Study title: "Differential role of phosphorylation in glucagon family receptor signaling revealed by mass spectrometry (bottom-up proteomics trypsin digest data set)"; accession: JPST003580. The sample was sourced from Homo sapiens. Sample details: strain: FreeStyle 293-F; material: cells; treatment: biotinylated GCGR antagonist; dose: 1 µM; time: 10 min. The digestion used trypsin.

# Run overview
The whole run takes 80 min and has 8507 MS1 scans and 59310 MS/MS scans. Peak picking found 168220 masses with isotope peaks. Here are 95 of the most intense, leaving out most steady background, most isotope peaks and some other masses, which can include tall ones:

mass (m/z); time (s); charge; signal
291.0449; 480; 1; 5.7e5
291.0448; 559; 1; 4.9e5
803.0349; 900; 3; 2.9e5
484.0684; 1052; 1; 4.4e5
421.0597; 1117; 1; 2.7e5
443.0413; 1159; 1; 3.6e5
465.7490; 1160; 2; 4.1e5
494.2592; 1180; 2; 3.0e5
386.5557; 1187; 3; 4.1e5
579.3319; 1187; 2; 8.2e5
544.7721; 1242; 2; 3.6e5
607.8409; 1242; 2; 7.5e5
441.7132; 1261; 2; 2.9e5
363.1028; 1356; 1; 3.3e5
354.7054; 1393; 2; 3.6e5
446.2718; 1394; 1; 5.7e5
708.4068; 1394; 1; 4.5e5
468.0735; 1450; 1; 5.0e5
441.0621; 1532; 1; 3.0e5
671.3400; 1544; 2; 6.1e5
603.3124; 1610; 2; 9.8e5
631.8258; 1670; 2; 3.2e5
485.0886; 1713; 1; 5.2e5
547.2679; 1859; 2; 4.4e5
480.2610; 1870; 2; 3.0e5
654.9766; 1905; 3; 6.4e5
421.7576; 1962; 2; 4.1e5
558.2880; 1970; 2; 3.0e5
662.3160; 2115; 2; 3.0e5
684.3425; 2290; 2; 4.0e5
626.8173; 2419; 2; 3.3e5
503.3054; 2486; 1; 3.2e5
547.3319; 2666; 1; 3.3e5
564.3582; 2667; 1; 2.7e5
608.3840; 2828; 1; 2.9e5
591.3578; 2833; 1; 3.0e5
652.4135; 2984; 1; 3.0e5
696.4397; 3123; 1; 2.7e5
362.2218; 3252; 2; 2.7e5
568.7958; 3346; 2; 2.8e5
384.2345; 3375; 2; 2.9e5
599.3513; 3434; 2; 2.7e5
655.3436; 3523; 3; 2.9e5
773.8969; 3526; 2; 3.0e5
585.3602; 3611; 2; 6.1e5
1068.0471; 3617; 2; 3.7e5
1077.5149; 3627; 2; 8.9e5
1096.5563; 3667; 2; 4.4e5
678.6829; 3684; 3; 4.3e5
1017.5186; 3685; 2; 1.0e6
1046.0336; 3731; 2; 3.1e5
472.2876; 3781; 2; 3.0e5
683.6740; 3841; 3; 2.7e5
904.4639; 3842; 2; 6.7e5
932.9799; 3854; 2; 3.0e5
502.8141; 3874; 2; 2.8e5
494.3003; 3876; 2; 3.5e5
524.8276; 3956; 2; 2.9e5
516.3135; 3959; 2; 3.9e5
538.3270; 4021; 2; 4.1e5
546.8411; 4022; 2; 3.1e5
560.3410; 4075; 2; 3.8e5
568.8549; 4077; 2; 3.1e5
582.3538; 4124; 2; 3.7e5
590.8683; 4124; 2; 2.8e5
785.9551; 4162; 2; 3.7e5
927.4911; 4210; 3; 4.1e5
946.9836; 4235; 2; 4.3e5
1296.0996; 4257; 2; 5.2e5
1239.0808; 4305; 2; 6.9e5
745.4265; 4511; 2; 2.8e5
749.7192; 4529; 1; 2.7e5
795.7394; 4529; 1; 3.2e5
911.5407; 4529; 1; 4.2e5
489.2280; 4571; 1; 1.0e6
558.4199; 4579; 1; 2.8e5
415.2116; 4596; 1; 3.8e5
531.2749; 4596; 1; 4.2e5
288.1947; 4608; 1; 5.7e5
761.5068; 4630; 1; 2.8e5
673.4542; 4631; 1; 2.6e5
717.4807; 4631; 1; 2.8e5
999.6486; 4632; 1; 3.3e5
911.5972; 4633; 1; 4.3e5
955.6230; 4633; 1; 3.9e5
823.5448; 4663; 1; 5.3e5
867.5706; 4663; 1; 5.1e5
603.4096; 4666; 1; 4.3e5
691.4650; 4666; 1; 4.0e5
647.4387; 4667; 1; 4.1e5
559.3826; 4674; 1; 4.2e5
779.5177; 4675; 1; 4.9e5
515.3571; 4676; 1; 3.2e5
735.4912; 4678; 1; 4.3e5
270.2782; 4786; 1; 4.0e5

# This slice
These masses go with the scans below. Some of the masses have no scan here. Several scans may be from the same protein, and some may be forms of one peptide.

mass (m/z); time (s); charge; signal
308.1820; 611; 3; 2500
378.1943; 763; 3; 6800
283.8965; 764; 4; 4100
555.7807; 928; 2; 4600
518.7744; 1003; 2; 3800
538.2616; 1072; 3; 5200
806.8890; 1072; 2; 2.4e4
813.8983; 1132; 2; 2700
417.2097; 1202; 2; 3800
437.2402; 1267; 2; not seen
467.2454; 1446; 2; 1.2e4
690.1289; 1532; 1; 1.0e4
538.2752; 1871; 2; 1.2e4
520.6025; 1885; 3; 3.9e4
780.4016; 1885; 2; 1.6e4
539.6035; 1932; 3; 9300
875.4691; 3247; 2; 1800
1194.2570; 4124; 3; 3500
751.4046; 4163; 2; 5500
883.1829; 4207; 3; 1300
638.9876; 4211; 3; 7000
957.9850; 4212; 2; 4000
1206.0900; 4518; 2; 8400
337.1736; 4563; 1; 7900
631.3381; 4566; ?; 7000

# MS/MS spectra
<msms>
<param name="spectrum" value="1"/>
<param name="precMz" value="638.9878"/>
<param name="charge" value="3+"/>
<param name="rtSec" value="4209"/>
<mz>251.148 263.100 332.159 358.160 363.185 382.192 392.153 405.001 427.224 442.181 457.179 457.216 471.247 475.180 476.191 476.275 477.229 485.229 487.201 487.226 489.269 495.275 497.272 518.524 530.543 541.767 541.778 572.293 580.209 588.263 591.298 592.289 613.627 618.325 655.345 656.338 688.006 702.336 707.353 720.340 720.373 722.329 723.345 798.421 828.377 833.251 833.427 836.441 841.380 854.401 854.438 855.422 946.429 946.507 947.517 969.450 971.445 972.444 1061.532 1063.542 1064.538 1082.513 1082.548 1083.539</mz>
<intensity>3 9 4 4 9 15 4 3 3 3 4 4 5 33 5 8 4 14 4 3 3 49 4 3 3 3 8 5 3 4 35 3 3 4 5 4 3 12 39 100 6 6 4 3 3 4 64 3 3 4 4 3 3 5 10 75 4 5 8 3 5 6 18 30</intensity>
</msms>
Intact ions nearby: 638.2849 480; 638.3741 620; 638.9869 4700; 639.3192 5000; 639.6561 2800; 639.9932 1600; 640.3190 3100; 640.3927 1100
Ion assignments: y3 +ESK = 363.185; y4 +I = 476.275; y5 +D = 591.298; y6 +E = 720.340; y7 +L = 833.427; y8 +L = 946.507; y9 +D = 1061.532; b2 +HL = 251.148; b3 +M = 382.192; b4 +L = 495.275; b6 +PD = 707.353; b7 +F = 854.438; b8 +D = 969.450; b8^2+ = 485.229; b9 +L = 1082.548; b9^2+ = 541.767; y6-H2O = 702.336; b9-H2O = 1064.538; DF internal = 263.100; LED internal = 358.160; DLLE internal = 471.247; PDFD internal = 475.180; EDIE internal = 487.201; FDLL internal = 489.269; PDFDL internal = 588.263
Possible sequences:
* HLMLPDFDLLEDIESK	0.99
From: X-ray repair cross-complementing protein 5 (XRCC5, P13010)

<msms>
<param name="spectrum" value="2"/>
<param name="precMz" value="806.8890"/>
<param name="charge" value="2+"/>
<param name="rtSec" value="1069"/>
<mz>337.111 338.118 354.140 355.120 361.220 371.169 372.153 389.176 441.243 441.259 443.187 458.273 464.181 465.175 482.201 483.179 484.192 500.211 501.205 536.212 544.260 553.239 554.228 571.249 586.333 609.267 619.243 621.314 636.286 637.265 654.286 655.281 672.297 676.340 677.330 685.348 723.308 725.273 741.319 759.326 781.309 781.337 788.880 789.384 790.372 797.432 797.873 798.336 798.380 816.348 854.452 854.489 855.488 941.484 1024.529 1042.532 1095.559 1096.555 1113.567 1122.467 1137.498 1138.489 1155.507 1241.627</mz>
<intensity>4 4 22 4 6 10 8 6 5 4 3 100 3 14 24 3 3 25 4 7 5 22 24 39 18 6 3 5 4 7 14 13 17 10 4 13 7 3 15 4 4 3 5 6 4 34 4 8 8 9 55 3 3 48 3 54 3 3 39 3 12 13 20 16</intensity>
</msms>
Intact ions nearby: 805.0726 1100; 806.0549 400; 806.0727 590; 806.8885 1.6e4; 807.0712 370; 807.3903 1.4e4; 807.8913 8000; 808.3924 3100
Ion assignments: y3 +SVR = 361.220; y4 +P = 458.273; y5 +Q = 586.333; y7 +PN = 797.432; y8 +G = 854.452; y9 +S = 941.484; y10 +T = 1042.532; y11 +A = 1113.567; y12 +Q = 1241.627; y12^2+ = 621.314; y13^2+ +Q = 685.348; b3 +ENQ = 372.153; b4 +Q = 500.211; b5 +A = 571.249; b6 +T = 672.297; b7 +S = 759.326; b8 +G = 816.348; b11 +PNQ = 1155.507; y4-NH3 = 441.243; y10-H2O = 1024.529; y11-H2O = 1095.559; y13-H2O^2+ = 676.340; b3-H2O = 354.140; b4-H2O = 482.201; b5-H2O = 553.239; b5-NH3 = 554.228; b6-H2O = 654.286; b7-H2O = 741.319; b8-H2O = 798.336; b11-H2O = 1137.498; b11-NH3 = 1138.489; parent-NH3^2+ = 798.380; NQQ internal = 371.169; y11-H2O isotope = 1096.555
Possible sequences:
* ENQQATSGPNQPSVR	0.99
From: Y-box-binding protein 3 (YBX3, P16989)

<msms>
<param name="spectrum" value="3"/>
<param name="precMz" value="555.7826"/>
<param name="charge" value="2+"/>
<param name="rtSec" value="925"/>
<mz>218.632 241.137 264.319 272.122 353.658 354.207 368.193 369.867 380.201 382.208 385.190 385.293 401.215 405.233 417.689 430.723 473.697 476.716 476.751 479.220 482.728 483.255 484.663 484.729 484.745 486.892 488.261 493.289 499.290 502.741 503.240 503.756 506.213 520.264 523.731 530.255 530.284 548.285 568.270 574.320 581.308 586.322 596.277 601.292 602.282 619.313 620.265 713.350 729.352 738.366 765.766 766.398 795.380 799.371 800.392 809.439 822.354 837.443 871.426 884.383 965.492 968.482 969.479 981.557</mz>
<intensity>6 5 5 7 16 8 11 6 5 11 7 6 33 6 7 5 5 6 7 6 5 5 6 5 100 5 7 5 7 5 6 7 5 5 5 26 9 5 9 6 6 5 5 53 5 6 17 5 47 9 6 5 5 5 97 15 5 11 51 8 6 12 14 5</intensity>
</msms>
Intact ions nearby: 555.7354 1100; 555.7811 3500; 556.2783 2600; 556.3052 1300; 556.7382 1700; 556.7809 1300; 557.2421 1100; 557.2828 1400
Ion assignments: y3 +PER = 401.215; y4 +E = 530.255; y5 +A = 601.292; y6 +Q = 729.352; y7 +A = 800.392; y8 +A = 871.426; y9 +P = 968.482; y9^2+ = 484.745; y10^2+ +A = 520.264; b5 = 382.208; b7 +QA = 581.308; PAAQ internal = 368.193; PAAQAE internal = 568.270; y9 isotope = 969.479
Possible sequences:
* AAPAAQAEPER	0.99
From: Neuralized-like protein 4 (NEURL4, Q96JN8)

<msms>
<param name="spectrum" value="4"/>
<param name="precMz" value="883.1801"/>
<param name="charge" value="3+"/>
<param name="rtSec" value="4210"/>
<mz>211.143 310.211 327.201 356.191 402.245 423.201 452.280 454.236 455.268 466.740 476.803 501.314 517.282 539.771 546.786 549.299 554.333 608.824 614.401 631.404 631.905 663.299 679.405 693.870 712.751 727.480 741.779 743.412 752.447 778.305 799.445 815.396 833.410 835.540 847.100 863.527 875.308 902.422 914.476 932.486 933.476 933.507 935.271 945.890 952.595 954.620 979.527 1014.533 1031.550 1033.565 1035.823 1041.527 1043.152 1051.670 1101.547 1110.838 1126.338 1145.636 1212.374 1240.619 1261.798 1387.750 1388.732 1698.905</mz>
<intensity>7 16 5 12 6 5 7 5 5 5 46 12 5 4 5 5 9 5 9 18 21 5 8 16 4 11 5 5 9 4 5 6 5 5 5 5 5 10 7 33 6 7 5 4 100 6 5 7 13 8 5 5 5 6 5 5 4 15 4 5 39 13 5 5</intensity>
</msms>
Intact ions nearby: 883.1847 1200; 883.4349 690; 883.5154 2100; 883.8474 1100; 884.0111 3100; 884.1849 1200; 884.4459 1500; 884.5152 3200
Ion assignments: y3 +QVR = 402.245; y4 +V = 501.314; y5 +L = 614.401; y6 +L = 727.480; y8 +PQ = 952.595; y8^2+ = 476.803; y9 +V = 1051.670; y11 +PL = 1261.798; y11^2+ = 631.404; y13^2+ +NQ = 752.447; b6 = 663.299; b8 +GI = 833.410; b9 +V = 932.486; b10 +V = 1031.550; b8-H2O = 815.396; b9-H2O = 914.476; b10-NH3 = 1014.533; PL internal = 211.143; PLV internal = 310.211; VIN internal = 327.201; INQ internal = 356.191; y11^2+ isotope = 631.905
Possible sequences:
* VASYNQGIVVINQPLVPQLLVQVR	0.99
From: Neuralized-like protein 4 (NEURL4, Q96JN8)

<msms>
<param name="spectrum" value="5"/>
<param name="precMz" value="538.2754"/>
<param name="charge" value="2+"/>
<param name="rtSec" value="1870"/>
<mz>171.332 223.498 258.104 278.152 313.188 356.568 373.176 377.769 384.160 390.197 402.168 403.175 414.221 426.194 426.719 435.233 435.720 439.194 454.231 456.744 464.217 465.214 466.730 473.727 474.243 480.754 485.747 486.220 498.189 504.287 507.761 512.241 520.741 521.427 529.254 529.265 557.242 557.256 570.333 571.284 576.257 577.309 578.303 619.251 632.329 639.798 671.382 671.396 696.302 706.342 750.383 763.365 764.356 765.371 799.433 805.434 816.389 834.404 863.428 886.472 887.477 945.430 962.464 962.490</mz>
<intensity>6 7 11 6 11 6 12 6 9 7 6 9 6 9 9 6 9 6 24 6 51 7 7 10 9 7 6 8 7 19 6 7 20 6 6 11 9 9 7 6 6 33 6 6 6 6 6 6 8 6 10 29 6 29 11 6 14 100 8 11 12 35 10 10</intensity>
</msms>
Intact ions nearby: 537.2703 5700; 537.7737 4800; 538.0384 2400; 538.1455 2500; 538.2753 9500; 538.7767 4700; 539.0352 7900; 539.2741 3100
Ion assignments: y2 +MK = 278.152; y4 +GE = 464.217; y5 +I = 577.309; y6 +E = 706.342; y7 +G = 763.365; y8 +A = 834.404; y9 +Q = 962.464; b3 +IQA = 313.188; y7-H2O^2+ = 373.176; y8-H2O = 816.389; y9-NH3 = 945.430; parent-H2O^2+ = 529.265
Possible sequences:
* IQAGEIGEMK	0.99
From: Y-box-binding protein 3 (YBX3, P16989)

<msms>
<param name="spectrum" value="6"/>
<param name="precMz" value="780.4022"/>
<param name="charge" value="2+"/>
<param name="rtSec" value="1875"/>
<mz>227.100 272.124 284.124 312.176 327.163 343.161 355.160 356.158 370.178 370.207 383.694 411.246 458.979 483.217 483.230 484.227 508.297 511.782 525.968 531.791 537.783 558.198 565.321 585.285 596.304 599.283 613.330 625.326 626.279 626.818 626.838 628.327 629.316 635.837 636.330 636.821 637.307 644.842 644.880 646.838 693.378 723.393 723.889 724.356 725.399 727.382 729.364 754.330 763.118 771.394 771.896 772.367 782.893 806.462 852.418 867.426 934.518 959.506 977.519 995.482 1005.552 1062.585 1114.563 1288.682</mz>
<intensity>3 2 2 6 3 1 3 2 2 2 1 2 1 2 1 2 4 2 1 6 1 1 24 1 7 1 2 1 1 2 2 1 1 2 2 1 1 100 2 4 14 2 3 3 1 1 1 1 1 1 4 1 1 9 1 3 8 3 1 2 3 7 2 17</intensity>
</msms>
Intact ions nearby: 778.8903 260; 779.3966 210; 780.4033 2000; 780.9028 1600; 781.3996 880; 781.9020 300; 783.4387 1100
Ion assignments: y2 +HR = 312.176; y3 +V = 411.246; y4 +P = 508.297; y5 +G = 565.321; y6 +Q = 693.378; y7 +L = 806.462; y8 +Q = 934.518; y9 +A = 1005.552; y10 +G = 1062.585; y10^2+ = 531.791; y11^2+ +E = 596.304; y12 +P = 1288.682; y12^2+ = 644.842; b3 +DGV = 272.124; b7 = 626.279; b8 +Q = 754.330; b9 +L = 867.426; b10 +Q = 995.482; y12-H2O^2+ = 635.837; y12-NH3^2+ = 636.330; parent-H2O^2+ = 771.394; parent-NH3^2+ = 771.896; PE internal = 227.100; PEG internal = 284.124; PEGA internal = 355.160; QLQ internal = 370.207; PEGAQ internal = 483.217
Possible sequences:
* DGVPEGAQLQGPVHR	0.99
From: Y-box-binding protein 3 (YBX3, P16989)

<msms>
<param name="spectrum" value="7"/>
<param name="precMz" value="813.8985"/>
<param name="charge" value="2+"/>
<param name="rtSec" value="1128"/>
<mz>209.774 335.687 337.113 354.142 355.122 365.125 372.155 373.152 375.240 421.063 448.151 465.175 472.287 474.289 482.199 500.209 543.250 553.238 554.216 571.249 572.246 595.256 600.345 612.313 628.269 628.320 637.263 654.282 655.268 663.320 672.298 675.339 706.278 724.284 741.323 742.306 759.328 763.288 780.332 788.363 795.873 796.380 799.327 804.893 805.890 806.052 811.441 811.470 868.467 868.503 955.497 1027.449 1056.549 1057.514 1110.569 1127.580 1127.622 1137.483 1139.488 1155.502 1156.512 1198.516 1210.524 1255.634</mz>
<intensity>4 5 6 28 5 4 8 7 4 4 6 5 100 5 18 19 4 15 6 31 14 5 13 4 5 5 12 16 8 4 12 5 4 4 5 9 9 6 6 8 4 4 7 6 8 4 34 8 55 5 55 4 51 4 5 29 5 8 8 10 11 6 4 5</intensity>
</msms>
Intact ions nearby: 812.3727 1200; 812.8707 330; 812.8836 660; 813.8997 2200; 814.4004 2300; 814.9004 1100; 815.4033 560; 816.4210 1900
Compared with scan 2, this peptide measures about 14.02 Da heavier. The peaks in common include that scan's b3, b4, b5, b6, b7 and b11. Moved by the same mass: scan 2's y3 to 375.240, y4 to 472.287, y5 to 600.345, y7 to 811.441, y8 to 868.467.
Ion assignments: y3 +SVR[+14.0157] = 375.240; y4 +P = 472.287; y5 +Q = 600.345; y7 +PN = 811.441; y8 +G = 868.467; y9 +S = 955.497; y10 +T = 1056.549; y11 +A = 1127.580; y12 +Q = 1255.634; y12^2+ = 628.320; b3 +ENQ = 372.155; b4 +Q = 500.209; b5 +A = 571.249; b6 +T = 672.298; b7 +S = 759.328; b10 +GPN = 1027.449; b11 +Q = 1155.502; y11-NH3 = 1110.569; b3-H2O = 354.142; b3-NH3 = 355.122; b4-H2O = 482.199; b5-H2O = 553.238; b5-NH3 = 554.216; b6-H2O = 654.282; b6-NH3 = 655.268; b7-H2O = 741.323; b7-NH3 = 742.306; b8-NH3 = 799.327; b11-H2O = 1137.483; a5 = 543.250; parent-H2O^2+ = 804.893; b11 isotope = 1156.512
Possible sequences:
* ENQQATSGPNQPSVR[+14.0157]	0.85
From: Y-box-binding protein 3 (YBX3, P16989)

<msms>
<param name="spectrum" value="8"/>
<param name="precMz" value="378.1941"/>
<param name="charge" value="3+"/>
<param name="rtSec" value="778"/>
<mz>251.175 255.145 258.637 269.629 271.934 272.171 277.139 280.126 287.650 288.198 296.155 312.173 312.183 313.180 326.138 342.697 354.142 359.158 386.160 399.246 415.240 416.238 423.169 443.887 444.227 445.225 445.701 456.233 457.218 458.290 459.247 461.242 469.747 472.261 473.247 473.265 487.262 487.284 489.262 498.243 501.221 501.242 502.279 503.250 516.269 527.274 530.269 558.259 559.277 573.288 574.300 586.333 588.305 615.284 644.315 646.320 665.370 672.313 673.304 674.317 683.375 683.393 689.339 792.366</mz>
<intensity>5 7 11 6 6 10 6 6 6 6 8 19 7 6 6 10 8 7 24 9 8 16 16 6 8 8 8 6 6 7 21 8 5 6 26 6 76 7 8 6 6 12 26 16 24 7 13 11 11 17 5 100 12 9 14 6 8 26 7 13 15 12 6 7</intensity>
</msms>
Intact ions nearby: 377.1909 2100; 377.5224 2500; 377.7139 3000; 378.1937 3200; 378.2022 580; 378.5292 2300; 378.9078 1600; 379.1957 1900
Ion assignments: y3 +FHR = 459.247; y4 +G = 516.269; y4^2+ = 258.637; b4 = 473.247; b5 +G = 530.269; b7 +SG = 674.317
Possible sequences:
* QRTSGSGFHR	0.90
From: Pre-mRNA-splicing regulator WTAP (WTAP, Q15007)

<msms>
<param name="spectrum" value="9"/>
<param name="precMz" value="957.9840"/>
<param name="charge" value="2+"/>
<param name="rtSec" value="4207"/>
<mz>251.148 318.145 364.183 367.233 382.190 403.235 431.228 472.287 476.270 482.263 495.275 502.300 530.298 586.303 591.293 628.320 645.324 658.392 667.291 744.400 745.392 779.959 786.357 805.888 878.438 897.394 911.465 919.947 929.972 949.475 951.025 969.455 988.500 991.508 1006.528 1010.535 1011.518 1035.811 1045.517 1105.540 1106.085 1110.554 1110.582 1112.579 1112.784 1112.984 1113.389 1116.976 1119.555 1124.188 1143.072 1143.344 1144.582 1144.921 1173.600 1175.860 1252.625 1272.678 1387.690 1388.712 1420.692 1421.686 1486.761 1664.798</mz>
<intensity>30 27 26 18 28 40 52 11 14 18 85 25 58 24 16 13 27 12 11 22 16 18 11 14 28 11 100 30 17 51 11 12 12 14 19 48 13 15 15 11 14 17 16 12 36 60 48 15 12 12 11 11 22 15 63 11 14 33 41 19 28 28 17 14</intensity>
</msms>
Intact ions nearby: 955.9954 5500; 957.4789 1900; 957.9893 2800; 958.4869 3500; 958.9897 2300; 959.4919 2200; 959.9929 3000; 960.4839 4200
The same neutral mass as scan 1, at another charge and at about the same time. The peaks in common include that scan's b2, b3, b4, b8, y4 and y5.
Ion assignments: y4 = 476.270; y5 +D = 591.293; y12 = 1420.692; y14 +ML = 1664.798; b2 +HL = 251.148; b3 +M = 382.190; b4 +L = 495.275; b8 = 969.455; b3-H2O = 364.183; b12-H2O = 1421.686; parent-NH3^2+ = 949.475
Possible sequences:
* HLMLPDFDLLEDIESK	0.90
From: X-ray repair cross-complementing protein 5 (XRCC5, P13010)

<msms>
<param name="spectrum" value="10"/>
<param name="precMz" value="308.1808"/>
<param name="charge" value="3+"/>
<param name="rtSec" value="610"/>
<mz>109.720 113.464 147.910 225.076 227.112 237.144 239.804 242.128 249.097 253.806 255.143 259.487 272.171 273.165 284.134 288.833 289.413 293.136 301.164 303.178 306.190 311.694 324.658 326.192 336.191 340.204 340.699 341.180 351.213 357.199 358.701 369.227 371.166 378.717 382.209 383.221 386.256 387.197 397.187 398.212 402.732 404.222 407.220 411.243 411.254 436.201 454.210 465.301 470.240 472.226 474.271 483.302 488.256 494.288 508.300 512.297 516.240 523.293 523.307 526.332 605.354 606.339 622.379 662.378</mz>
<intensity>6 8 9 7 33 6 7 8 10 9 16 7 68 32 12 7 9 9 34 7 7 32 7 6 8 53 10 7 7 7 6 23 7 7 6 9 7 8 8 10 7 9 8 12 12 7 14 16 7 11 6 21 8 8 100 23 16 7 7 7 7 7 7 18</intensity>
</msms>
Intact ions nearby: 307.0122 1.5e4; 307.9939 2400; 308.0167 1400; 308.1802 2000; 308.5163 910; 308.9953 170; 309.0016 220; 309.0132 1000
Ion assignments: y2 +PR = 272.171; y5 +PPR = 622.379; y5^2+ = 311.694; y6^2+ +G = 340.204; b3 +SRG = 301.164; b4 +P = 398.212; b6^2+ +PR = 326.192; y2-NH3 = 255.143; y3-NH3 = 411.243; y4-NH3 = 508.300; y5-NH3 = 605.354; y5-NH3^2+ = 303.178; y6-NH3 = 662.378; b2-NH3 = 227.112; b3-NH3 = 284.134; a3 = 273.165; PPR internal = 351.213
Possible sequences:
* SRGPPRPR	0.90
From: Y-box-binding protein 3 (YBX3, P16989)

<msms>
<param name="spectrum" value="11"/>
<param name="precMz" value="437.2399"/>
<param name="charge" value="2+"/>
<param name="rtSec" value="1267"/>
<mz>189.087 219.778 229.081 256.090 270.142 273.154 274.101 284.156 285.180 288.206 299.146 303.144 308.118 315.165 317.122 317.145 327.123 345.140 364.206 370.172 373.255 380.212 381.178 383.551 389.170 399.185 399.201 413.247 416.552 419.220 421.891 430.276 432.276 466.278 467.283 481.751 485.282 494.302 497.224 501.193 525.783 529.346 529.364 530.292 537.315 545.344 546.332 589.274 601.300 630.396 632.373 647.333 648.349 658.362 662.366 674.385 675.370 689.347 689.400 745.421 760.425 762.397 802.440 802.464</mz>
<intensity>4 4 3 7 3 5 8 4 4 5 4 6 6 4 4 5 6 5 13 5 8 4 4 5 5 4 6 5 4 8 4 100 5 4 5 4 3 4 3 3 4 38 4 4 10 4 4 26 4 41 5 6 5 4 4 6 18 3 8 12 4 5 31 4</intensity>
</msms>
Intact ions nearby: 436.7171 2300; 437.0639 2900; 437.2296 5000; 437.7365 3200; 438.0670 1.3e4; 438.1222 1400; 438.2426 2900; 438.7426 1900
Ion assignments: y3 +VVR = 373.255; y4 +G = 430.276; y5 +V = 529.346; y6 +T = 630.396; y7 +D = 745.421; y8 +G = 802.440; b4 = 345.140; y4-NH3 = 413.247; y7-H2O^2+ = 364.206; a4 = 317.145; GDT-H2O internal = 256.090; GDT internal = 274.101
Possible sequences:
* AGDTVGVVR	0.99
From: Neuralized-like protein 4 (NEURL4, Q96JN8)

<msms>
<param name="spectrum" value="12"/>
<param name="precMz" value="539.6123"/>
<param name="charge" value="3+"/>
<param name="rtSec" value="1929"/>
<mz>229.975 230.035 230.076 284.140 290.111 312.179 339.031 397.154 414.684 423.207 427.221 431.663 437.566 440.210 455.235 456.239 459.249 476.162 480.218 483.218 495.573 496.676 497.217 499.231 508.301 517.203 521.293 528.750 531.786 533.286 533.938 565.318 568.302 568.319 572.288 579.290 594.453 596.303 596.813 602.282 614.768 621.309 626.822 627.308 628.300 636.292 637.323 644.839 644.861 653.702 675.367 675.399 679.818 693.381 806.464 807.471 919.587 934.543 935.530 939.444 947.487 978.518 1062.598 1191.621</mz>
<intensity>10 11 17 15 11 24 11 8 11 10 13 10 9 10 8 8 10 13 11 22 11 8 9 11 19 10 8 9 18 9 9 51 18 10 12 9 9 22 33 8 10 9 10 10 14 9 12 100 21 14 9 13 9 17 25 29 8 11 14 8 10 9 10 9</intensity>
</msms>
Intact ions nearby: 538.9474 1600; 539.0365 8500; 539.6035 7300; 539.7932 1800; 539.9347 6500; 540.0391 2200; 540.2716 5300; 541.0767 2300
Against scan 6, the neutral mass is about 57.03 Da heavier. Recurring here: that scan's y2, y4, y5, y6, y7, y10, y10^2+ and y12^2+.
Ion assignments: y2 +HR = 312.179; y4 +PV = 508.301; y5 +G = 565.318; y6 +Q = 693.381; y7 +L = 806.464; y10 +GAQ = 1062.598; y10^2+ = 531.786; y11 +E = 1191.621; y12^2+ +P = 644.839; b2 +[+57.0215]-DG = 230.076; y8-NH3^2+ = 459.249; parent-NH3^3+ = 533.938; PEGAQ internal = 483.218; PEGAQL internal = 596.303
Possible sequences:
* [+57.0215]-DGVPEGAQLQGPVHR	0.70
From: Y-box-binding protein 3 (YBX3, P16989), if the peptide is right

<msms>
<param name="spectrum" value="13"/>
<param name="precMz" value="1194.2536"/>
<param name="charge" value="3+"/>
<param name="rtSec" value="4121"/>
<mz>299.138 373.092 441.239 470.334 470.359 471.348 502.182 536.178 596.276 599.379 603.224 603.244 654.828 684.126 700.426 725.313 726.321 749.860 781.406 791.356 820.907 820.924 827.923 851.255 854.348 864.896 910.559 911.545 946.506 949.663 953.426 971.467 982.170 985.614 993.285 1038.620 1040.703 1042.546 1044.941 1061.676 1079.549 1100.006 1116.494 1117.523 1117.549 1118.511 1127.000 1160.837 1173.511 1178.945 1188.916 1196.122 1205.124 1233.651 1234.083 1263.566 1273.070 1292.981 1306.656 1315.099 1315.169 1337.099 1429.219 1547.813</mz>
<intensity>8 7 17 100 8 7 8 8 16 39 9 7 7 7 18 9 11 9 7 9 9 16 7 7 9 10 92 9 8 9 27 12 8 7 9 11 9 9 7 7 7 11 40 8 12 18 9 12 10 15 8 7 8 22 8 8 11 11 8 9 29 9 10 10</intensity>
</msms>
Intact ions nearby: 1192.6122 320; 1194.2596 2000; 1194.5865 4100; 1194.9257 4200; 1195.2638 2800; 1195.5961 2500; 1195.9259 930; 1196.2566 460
Ion assignments: y4 = 470.334; y5 +E = 599.379; y6 +T = 700.426; y8 +PL = 910.559; y9 +Q = 1038.620; y14^2+ = 820.924; b5 = 596.276; b6 +E = 725.313; b7 +E = 854.348; b8 +V = 953.426; b9 +Y = 1116.494; b10 +G = 1173.511; y21-NH3^2+ = 1196.122; a2 = 299.138; QEED internal = 502.182
Possible sequences:
* YYPTAEEVYGPEVETIVQEEDTQPLTEPIIK	0.90
From: 116 kDa U5 small nuclear ribonucleoprotein component (EFTUD2, Q15029)

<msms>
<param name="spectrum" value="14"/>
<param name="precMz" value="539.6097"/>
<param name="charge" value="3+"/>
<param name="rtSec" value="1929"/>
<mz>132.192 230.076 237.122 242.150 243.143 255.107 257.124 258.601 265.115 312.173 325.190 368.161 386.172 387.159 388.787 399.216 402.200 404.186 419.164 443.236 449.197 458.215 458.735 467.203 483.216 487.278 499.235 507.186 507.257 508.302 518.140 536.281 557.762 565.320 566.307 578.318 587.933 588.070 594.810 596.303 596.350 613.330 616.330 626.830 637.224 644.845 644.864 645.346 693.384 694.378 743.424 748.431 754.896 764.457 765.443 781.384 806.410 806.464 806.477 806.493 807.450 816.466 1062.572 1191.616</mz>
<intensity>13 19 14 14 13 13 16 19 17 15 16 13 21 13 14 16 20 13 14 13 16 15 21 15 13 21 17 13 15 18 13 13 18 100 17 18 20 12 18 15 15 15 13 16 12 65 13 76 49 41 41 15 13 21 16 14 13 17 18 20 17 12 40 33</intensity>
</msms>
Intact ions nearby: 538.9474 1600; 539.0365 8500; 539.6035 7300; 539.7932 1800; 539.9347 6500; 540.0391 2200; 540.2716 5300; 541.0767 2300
Against scan 6, the neutral mass is about 57.02 Da heavier. Recurring here: scan 6's y2, y4, y5, y6, y7, y10 and y12^2+.
Ion assignments: y2 +HR = 312.173; y4 +PV = 508.302; y5 +G = 565.320; y6 +Q = 693.384; y7 +L = 806.464; y10 +GAQ = 1062.572; y11 +E = 1191.616; y12^2+ +P = 644.845; y13^2+ +V = 694.378; b2 +[+57.0215]-DG = 230.076; GAQ internal = 257.124; PEGAQ internal = 483.216; PEGAQL internal = 596.303; y12^2+ isotope = 645.346
Possible sequences:
* [+57.0215]-DGVPEGAQLQGPVHR	0.60
* D[+57.0215]GVPEGAQLQGPVHR	0.10
From: Y-box-binding protein 3 (YBX3, P16989), if the peptide is right

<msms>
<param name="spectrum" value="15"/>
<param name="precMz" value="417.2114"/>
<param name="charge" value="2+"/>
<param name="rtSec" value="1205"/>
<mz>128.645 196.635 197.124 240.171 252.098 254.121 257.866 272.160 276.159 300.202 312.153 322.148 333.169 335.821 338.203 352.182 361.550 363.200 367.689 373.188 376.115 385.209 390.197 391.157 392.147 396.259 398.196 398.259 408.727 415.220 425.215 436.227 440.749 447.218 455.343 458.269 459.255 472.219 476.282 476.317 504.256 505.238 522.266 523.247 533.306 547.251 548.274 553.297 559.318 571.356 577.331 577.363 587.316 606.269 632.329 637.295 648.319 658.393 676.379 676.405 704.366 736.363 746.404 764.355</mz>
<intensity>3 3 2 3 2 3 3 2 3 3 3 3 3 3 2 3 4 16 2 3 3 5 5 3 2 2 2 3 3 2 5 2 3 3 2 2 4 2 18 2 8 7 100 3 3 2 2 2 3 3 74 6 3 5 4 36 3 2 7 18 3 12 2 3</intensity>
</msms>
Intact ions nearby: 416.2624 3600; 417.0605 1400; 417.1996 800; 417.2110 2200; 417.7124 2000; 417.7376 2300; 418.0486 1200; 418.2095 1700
Ion assignments: y3 +YSR = 425.215; y4 +P = 522.266; y5 +D = 637.295; y6 +V = 736.363; b3 +PVD = 312.153; y4-H2O = 504.256; y4-NH3 = 505.238
Possible sequences:
* PVDPYSR	0.95
From: Double-stranded RNA-binding protein Staufen homolog 1 (STAU1, O95793)

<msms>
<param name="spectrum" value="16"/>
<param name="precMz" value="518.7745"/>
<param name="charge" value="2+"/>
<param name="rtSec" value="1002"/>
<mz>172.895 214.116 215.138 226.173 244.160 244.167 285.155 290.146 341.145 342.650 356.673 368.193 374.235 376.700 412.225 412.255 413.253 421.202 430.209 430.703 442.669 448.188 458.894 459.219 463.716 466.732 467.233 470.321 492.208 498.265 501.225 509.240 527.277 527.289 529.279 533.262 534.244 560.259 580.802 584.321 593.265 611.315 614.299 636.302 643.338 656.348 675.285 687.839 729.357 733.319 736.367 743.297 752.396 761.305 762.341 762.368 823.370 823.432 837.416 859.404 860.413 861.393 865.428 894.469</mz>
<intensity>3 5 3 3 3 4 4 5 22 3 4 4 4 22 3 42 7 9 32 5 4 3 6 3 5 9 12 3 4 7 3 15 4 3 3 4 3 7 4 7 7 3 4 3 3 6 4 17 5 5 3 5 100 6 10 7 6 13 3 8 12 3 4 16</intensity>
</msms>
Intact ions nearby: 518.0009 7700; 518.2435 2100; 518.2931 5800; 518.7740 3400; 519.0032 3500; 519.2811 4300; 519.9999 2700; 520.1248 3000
Ion assignments: y2 +PK = 244.167; y4 +PA = 412.255; y5 +D = 527.277; y7 +PQ = 752.396; y7^2+ = 376.700; y8 +A = 823.432; y8^2+ = 412.225; y9 +A = 894.469; b3 +AAA = 214.116; b4 +A = 285.155; y7-NH3^2+ = 368.193; PQD internal = 341.145
Possible sequences:
* AAAAPQDPAPK	0.99
From: Y-box-binding protein 3 (YBX3, P16989)

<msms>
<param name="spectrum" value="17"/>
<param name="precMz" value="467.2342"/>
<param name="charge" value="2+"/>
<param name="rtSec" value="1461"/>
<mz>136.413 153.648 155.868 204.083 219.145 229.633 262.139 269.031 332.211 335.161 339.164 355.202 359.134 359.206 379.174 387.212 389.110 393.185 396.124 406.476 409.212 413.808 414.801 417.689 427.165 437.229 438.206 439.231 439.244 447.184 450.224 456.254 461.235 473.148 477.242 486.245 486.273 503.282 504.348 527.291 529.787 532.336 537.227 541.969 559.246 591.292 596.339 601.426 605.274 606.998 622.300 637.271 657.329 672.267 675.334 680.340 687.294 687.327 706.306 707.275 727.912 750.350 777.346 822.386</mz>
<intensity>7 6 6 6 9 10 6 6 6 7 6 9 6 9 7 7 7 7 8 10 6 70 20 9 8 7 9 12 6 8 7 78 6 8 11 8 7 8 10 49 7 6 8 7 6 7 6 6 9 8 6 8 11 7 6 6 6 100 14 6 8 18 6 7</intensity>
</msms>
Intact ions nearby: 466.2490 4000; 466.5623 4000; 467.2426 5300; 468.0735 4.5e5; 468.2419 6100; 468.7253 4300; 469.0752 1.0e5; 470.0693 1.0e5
Ion assignments: y3 +PSR = 359.206; y4 +P = 456.254; y5 +A = 527.291; y6 +C[+57.0215] = 687.327; y4-NH3 = 439.231; y6-H2O^2+ = 335.161; a2 = 219.145; a3 = 379.174
Possible sequences:
* FVC[+57.0215]APPSR	0.99
From: Nuclear pore membrane glycoprotein 210 (NUP210, Q8TEM1)

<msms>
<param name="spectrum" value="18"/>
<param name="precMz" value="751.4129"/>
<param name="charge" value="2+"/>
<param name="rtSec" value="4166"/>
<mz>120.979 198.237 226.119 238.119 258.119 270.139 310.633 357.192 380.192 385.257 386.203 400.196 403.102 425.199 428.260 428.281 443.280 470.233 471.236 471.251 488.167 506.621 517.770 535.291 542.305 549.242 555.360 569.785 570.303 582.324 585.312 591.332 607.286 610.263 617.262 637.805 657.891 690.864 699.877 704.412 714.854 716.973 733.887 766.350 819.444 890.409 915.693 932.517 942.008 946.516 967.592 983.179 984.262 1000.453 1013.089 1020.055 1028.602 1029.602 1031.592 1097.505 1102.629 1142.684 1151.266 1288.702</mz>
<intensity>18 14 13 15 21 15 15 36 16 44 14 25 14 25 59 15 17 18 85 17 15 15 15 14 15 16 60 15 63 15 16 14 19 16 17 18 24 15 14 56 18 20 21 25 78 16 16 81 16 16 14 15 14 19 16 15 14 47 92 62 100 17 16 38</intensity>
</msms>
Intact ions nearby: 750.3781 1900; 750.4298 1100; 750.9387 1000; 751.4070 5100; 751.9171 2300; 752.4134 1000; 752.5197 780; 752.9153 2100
Ion assignments: y4 = 428.260; y5 +Y = 591.332; y6 +L = 704.412; y7 +D = 819.444; y8 +L = 932.517; y9 +V = 1031.592; y10 +A = 1102.629; y11 +W = 1288.702; b3 +NVW = 400.196; b4 +A = 471.236; b5 +V = 570.303; VWA internal = 357.192
Possible sequences:
* NVWAVLDLYGPVR	0.99
From: Neuralized-like protein 4 (NEURL4, Q96JN8)

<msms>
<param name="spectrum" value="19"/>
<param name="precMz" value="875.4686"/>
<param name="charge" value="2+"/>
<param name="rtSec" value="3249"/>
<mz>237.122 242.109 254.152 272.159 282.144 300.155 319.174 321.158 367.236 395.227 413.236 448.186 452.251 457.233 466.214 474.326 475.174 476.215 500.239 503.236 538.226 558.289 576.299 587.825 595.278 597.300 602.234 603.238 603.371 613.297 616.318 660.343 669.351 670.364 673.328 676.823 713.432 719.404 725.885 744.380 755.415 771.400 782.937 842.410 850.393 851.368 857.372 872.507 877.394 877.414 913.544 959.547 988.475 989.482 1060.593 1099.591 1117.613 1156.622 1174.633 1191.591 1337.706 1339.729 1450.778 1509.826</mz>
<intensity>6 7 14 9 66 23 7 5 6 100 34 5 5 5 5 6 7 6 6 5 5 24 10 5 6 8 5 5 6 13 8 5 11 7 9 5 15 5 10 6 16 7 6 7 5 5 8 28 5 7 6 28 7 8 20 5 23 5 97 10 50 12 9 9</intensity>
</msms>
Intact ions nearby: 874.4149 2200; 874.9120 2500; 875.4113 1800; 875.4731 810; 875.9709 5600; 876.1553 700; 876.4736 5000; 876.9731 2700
Ion assignments: y4 = 474.326; y5 +E = 603.371; y8 +PTA = 872.507; y9 +S = 959.547; y10 +T = 1060.593; y11 +G = 1117.613; y12 +G = 1174.633; y12^2+ = 587.825; y13 +Y = 1337.706; y13^2+ = 669.351; y14 +L = 1450.778; y14^2+ = 725.885; b2 +[+57.0215]-EL = 300.155; b3 +L = 413.236; b4 +Y = 576.299; y11-H2O = 1099.591; y12-H2O = 1156.622; y13-H2O^2+ = 660.343; b2-H2O = 282.144; b3-H2O = 395.227; b4-H2O = 558.289; a2 = 272.159
Possible sequences:
* [+57.0215]-ELLYGGTSPTAETILK	0.35
* E[+57.0215]LLYGGTSPTAETILK	0.20
From: Double-stranded RNA-binding protein Staufen homolog 1 (STAU1, O95793), if the peptide is right

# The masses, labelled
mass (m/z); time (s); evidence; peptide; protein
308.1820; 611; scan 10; SRGPPRPR; YBX3
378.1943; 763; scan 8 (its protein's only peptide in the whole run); QRTSGSGFHR; WTAP (rests on one peptide)
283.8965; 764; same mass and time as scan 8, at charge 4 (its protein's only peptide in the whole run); QRTSGSGFHR; WTAP (rests on one peptide)
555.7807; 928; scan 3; AAPAAQAEPER; NEURL4
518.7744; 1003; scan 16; AAAAPQDPAPK; YBX3
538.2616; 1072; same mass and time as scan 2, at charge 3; ENQQATSGPNQPSVR; YBX3
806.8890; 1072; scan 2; ENQQATSGPNQPSVR; YBX3
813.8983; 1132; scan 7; ENQQATSGPNQPSVR[+14.0157]; YBX3
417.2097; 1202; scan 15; PVDPYSR; STAU1
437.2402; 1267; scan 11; AGDTVGVVR; NEURL4
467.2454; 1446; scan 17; FVC[+57.0215]APPSR; NUP210
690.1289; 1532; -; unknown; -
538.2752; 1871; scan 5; IQAGEIGEMK; YBX3
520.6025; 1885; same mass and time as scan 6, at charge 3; DGVPEGAQLQGPVHR; YBX3
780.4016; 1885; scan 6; DGVPEGAQLQGPVHR; YBX3
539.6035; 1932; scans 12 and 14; [+57.0215]-DGVPEGAQLQGPVHR (uncertain); YBX3, if the peptide is right
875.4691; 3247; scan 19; [+57.0215]-ELLYGGTSPTAETILK (only a guess); STAU1, if the peptide is right
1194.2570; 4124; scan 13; YYPTAEEVYGPEVETIVQEEDTQPLTEPIIK; EFTUD2
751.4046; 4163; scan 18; NVWAVLDLYGPVR; NEURL4
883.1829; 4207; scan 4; VASYNQGIVVINQPLVPQLLVQVR; NEURL4
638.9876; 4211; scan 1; HLMLPDFDLLEDIESK; XRCC5
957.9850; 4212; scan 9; HLMLPDFDLLEDIESK; XRCC5
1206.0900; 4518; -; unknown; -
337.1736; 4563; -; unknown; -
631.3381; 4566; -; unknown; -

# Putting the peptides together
- Scans 2, 5, 6, 7, 10 and 16: 5 peptides of Y-box-binding protein 3 (YBX3, P16989). These scans cover residues 23-33, 259-283, 293-300 and 312-326 of its 372 residues. Scans 12 and 14 may belong here too.
- Scans 3, 4, 11 and 18: 4 peptides of Neuralized-like protein 4 (NEURL4, Q96JN8). These scans cover residues 510-520, 634-642, 1067-1079 and 1154-1177 of its 1562 residues.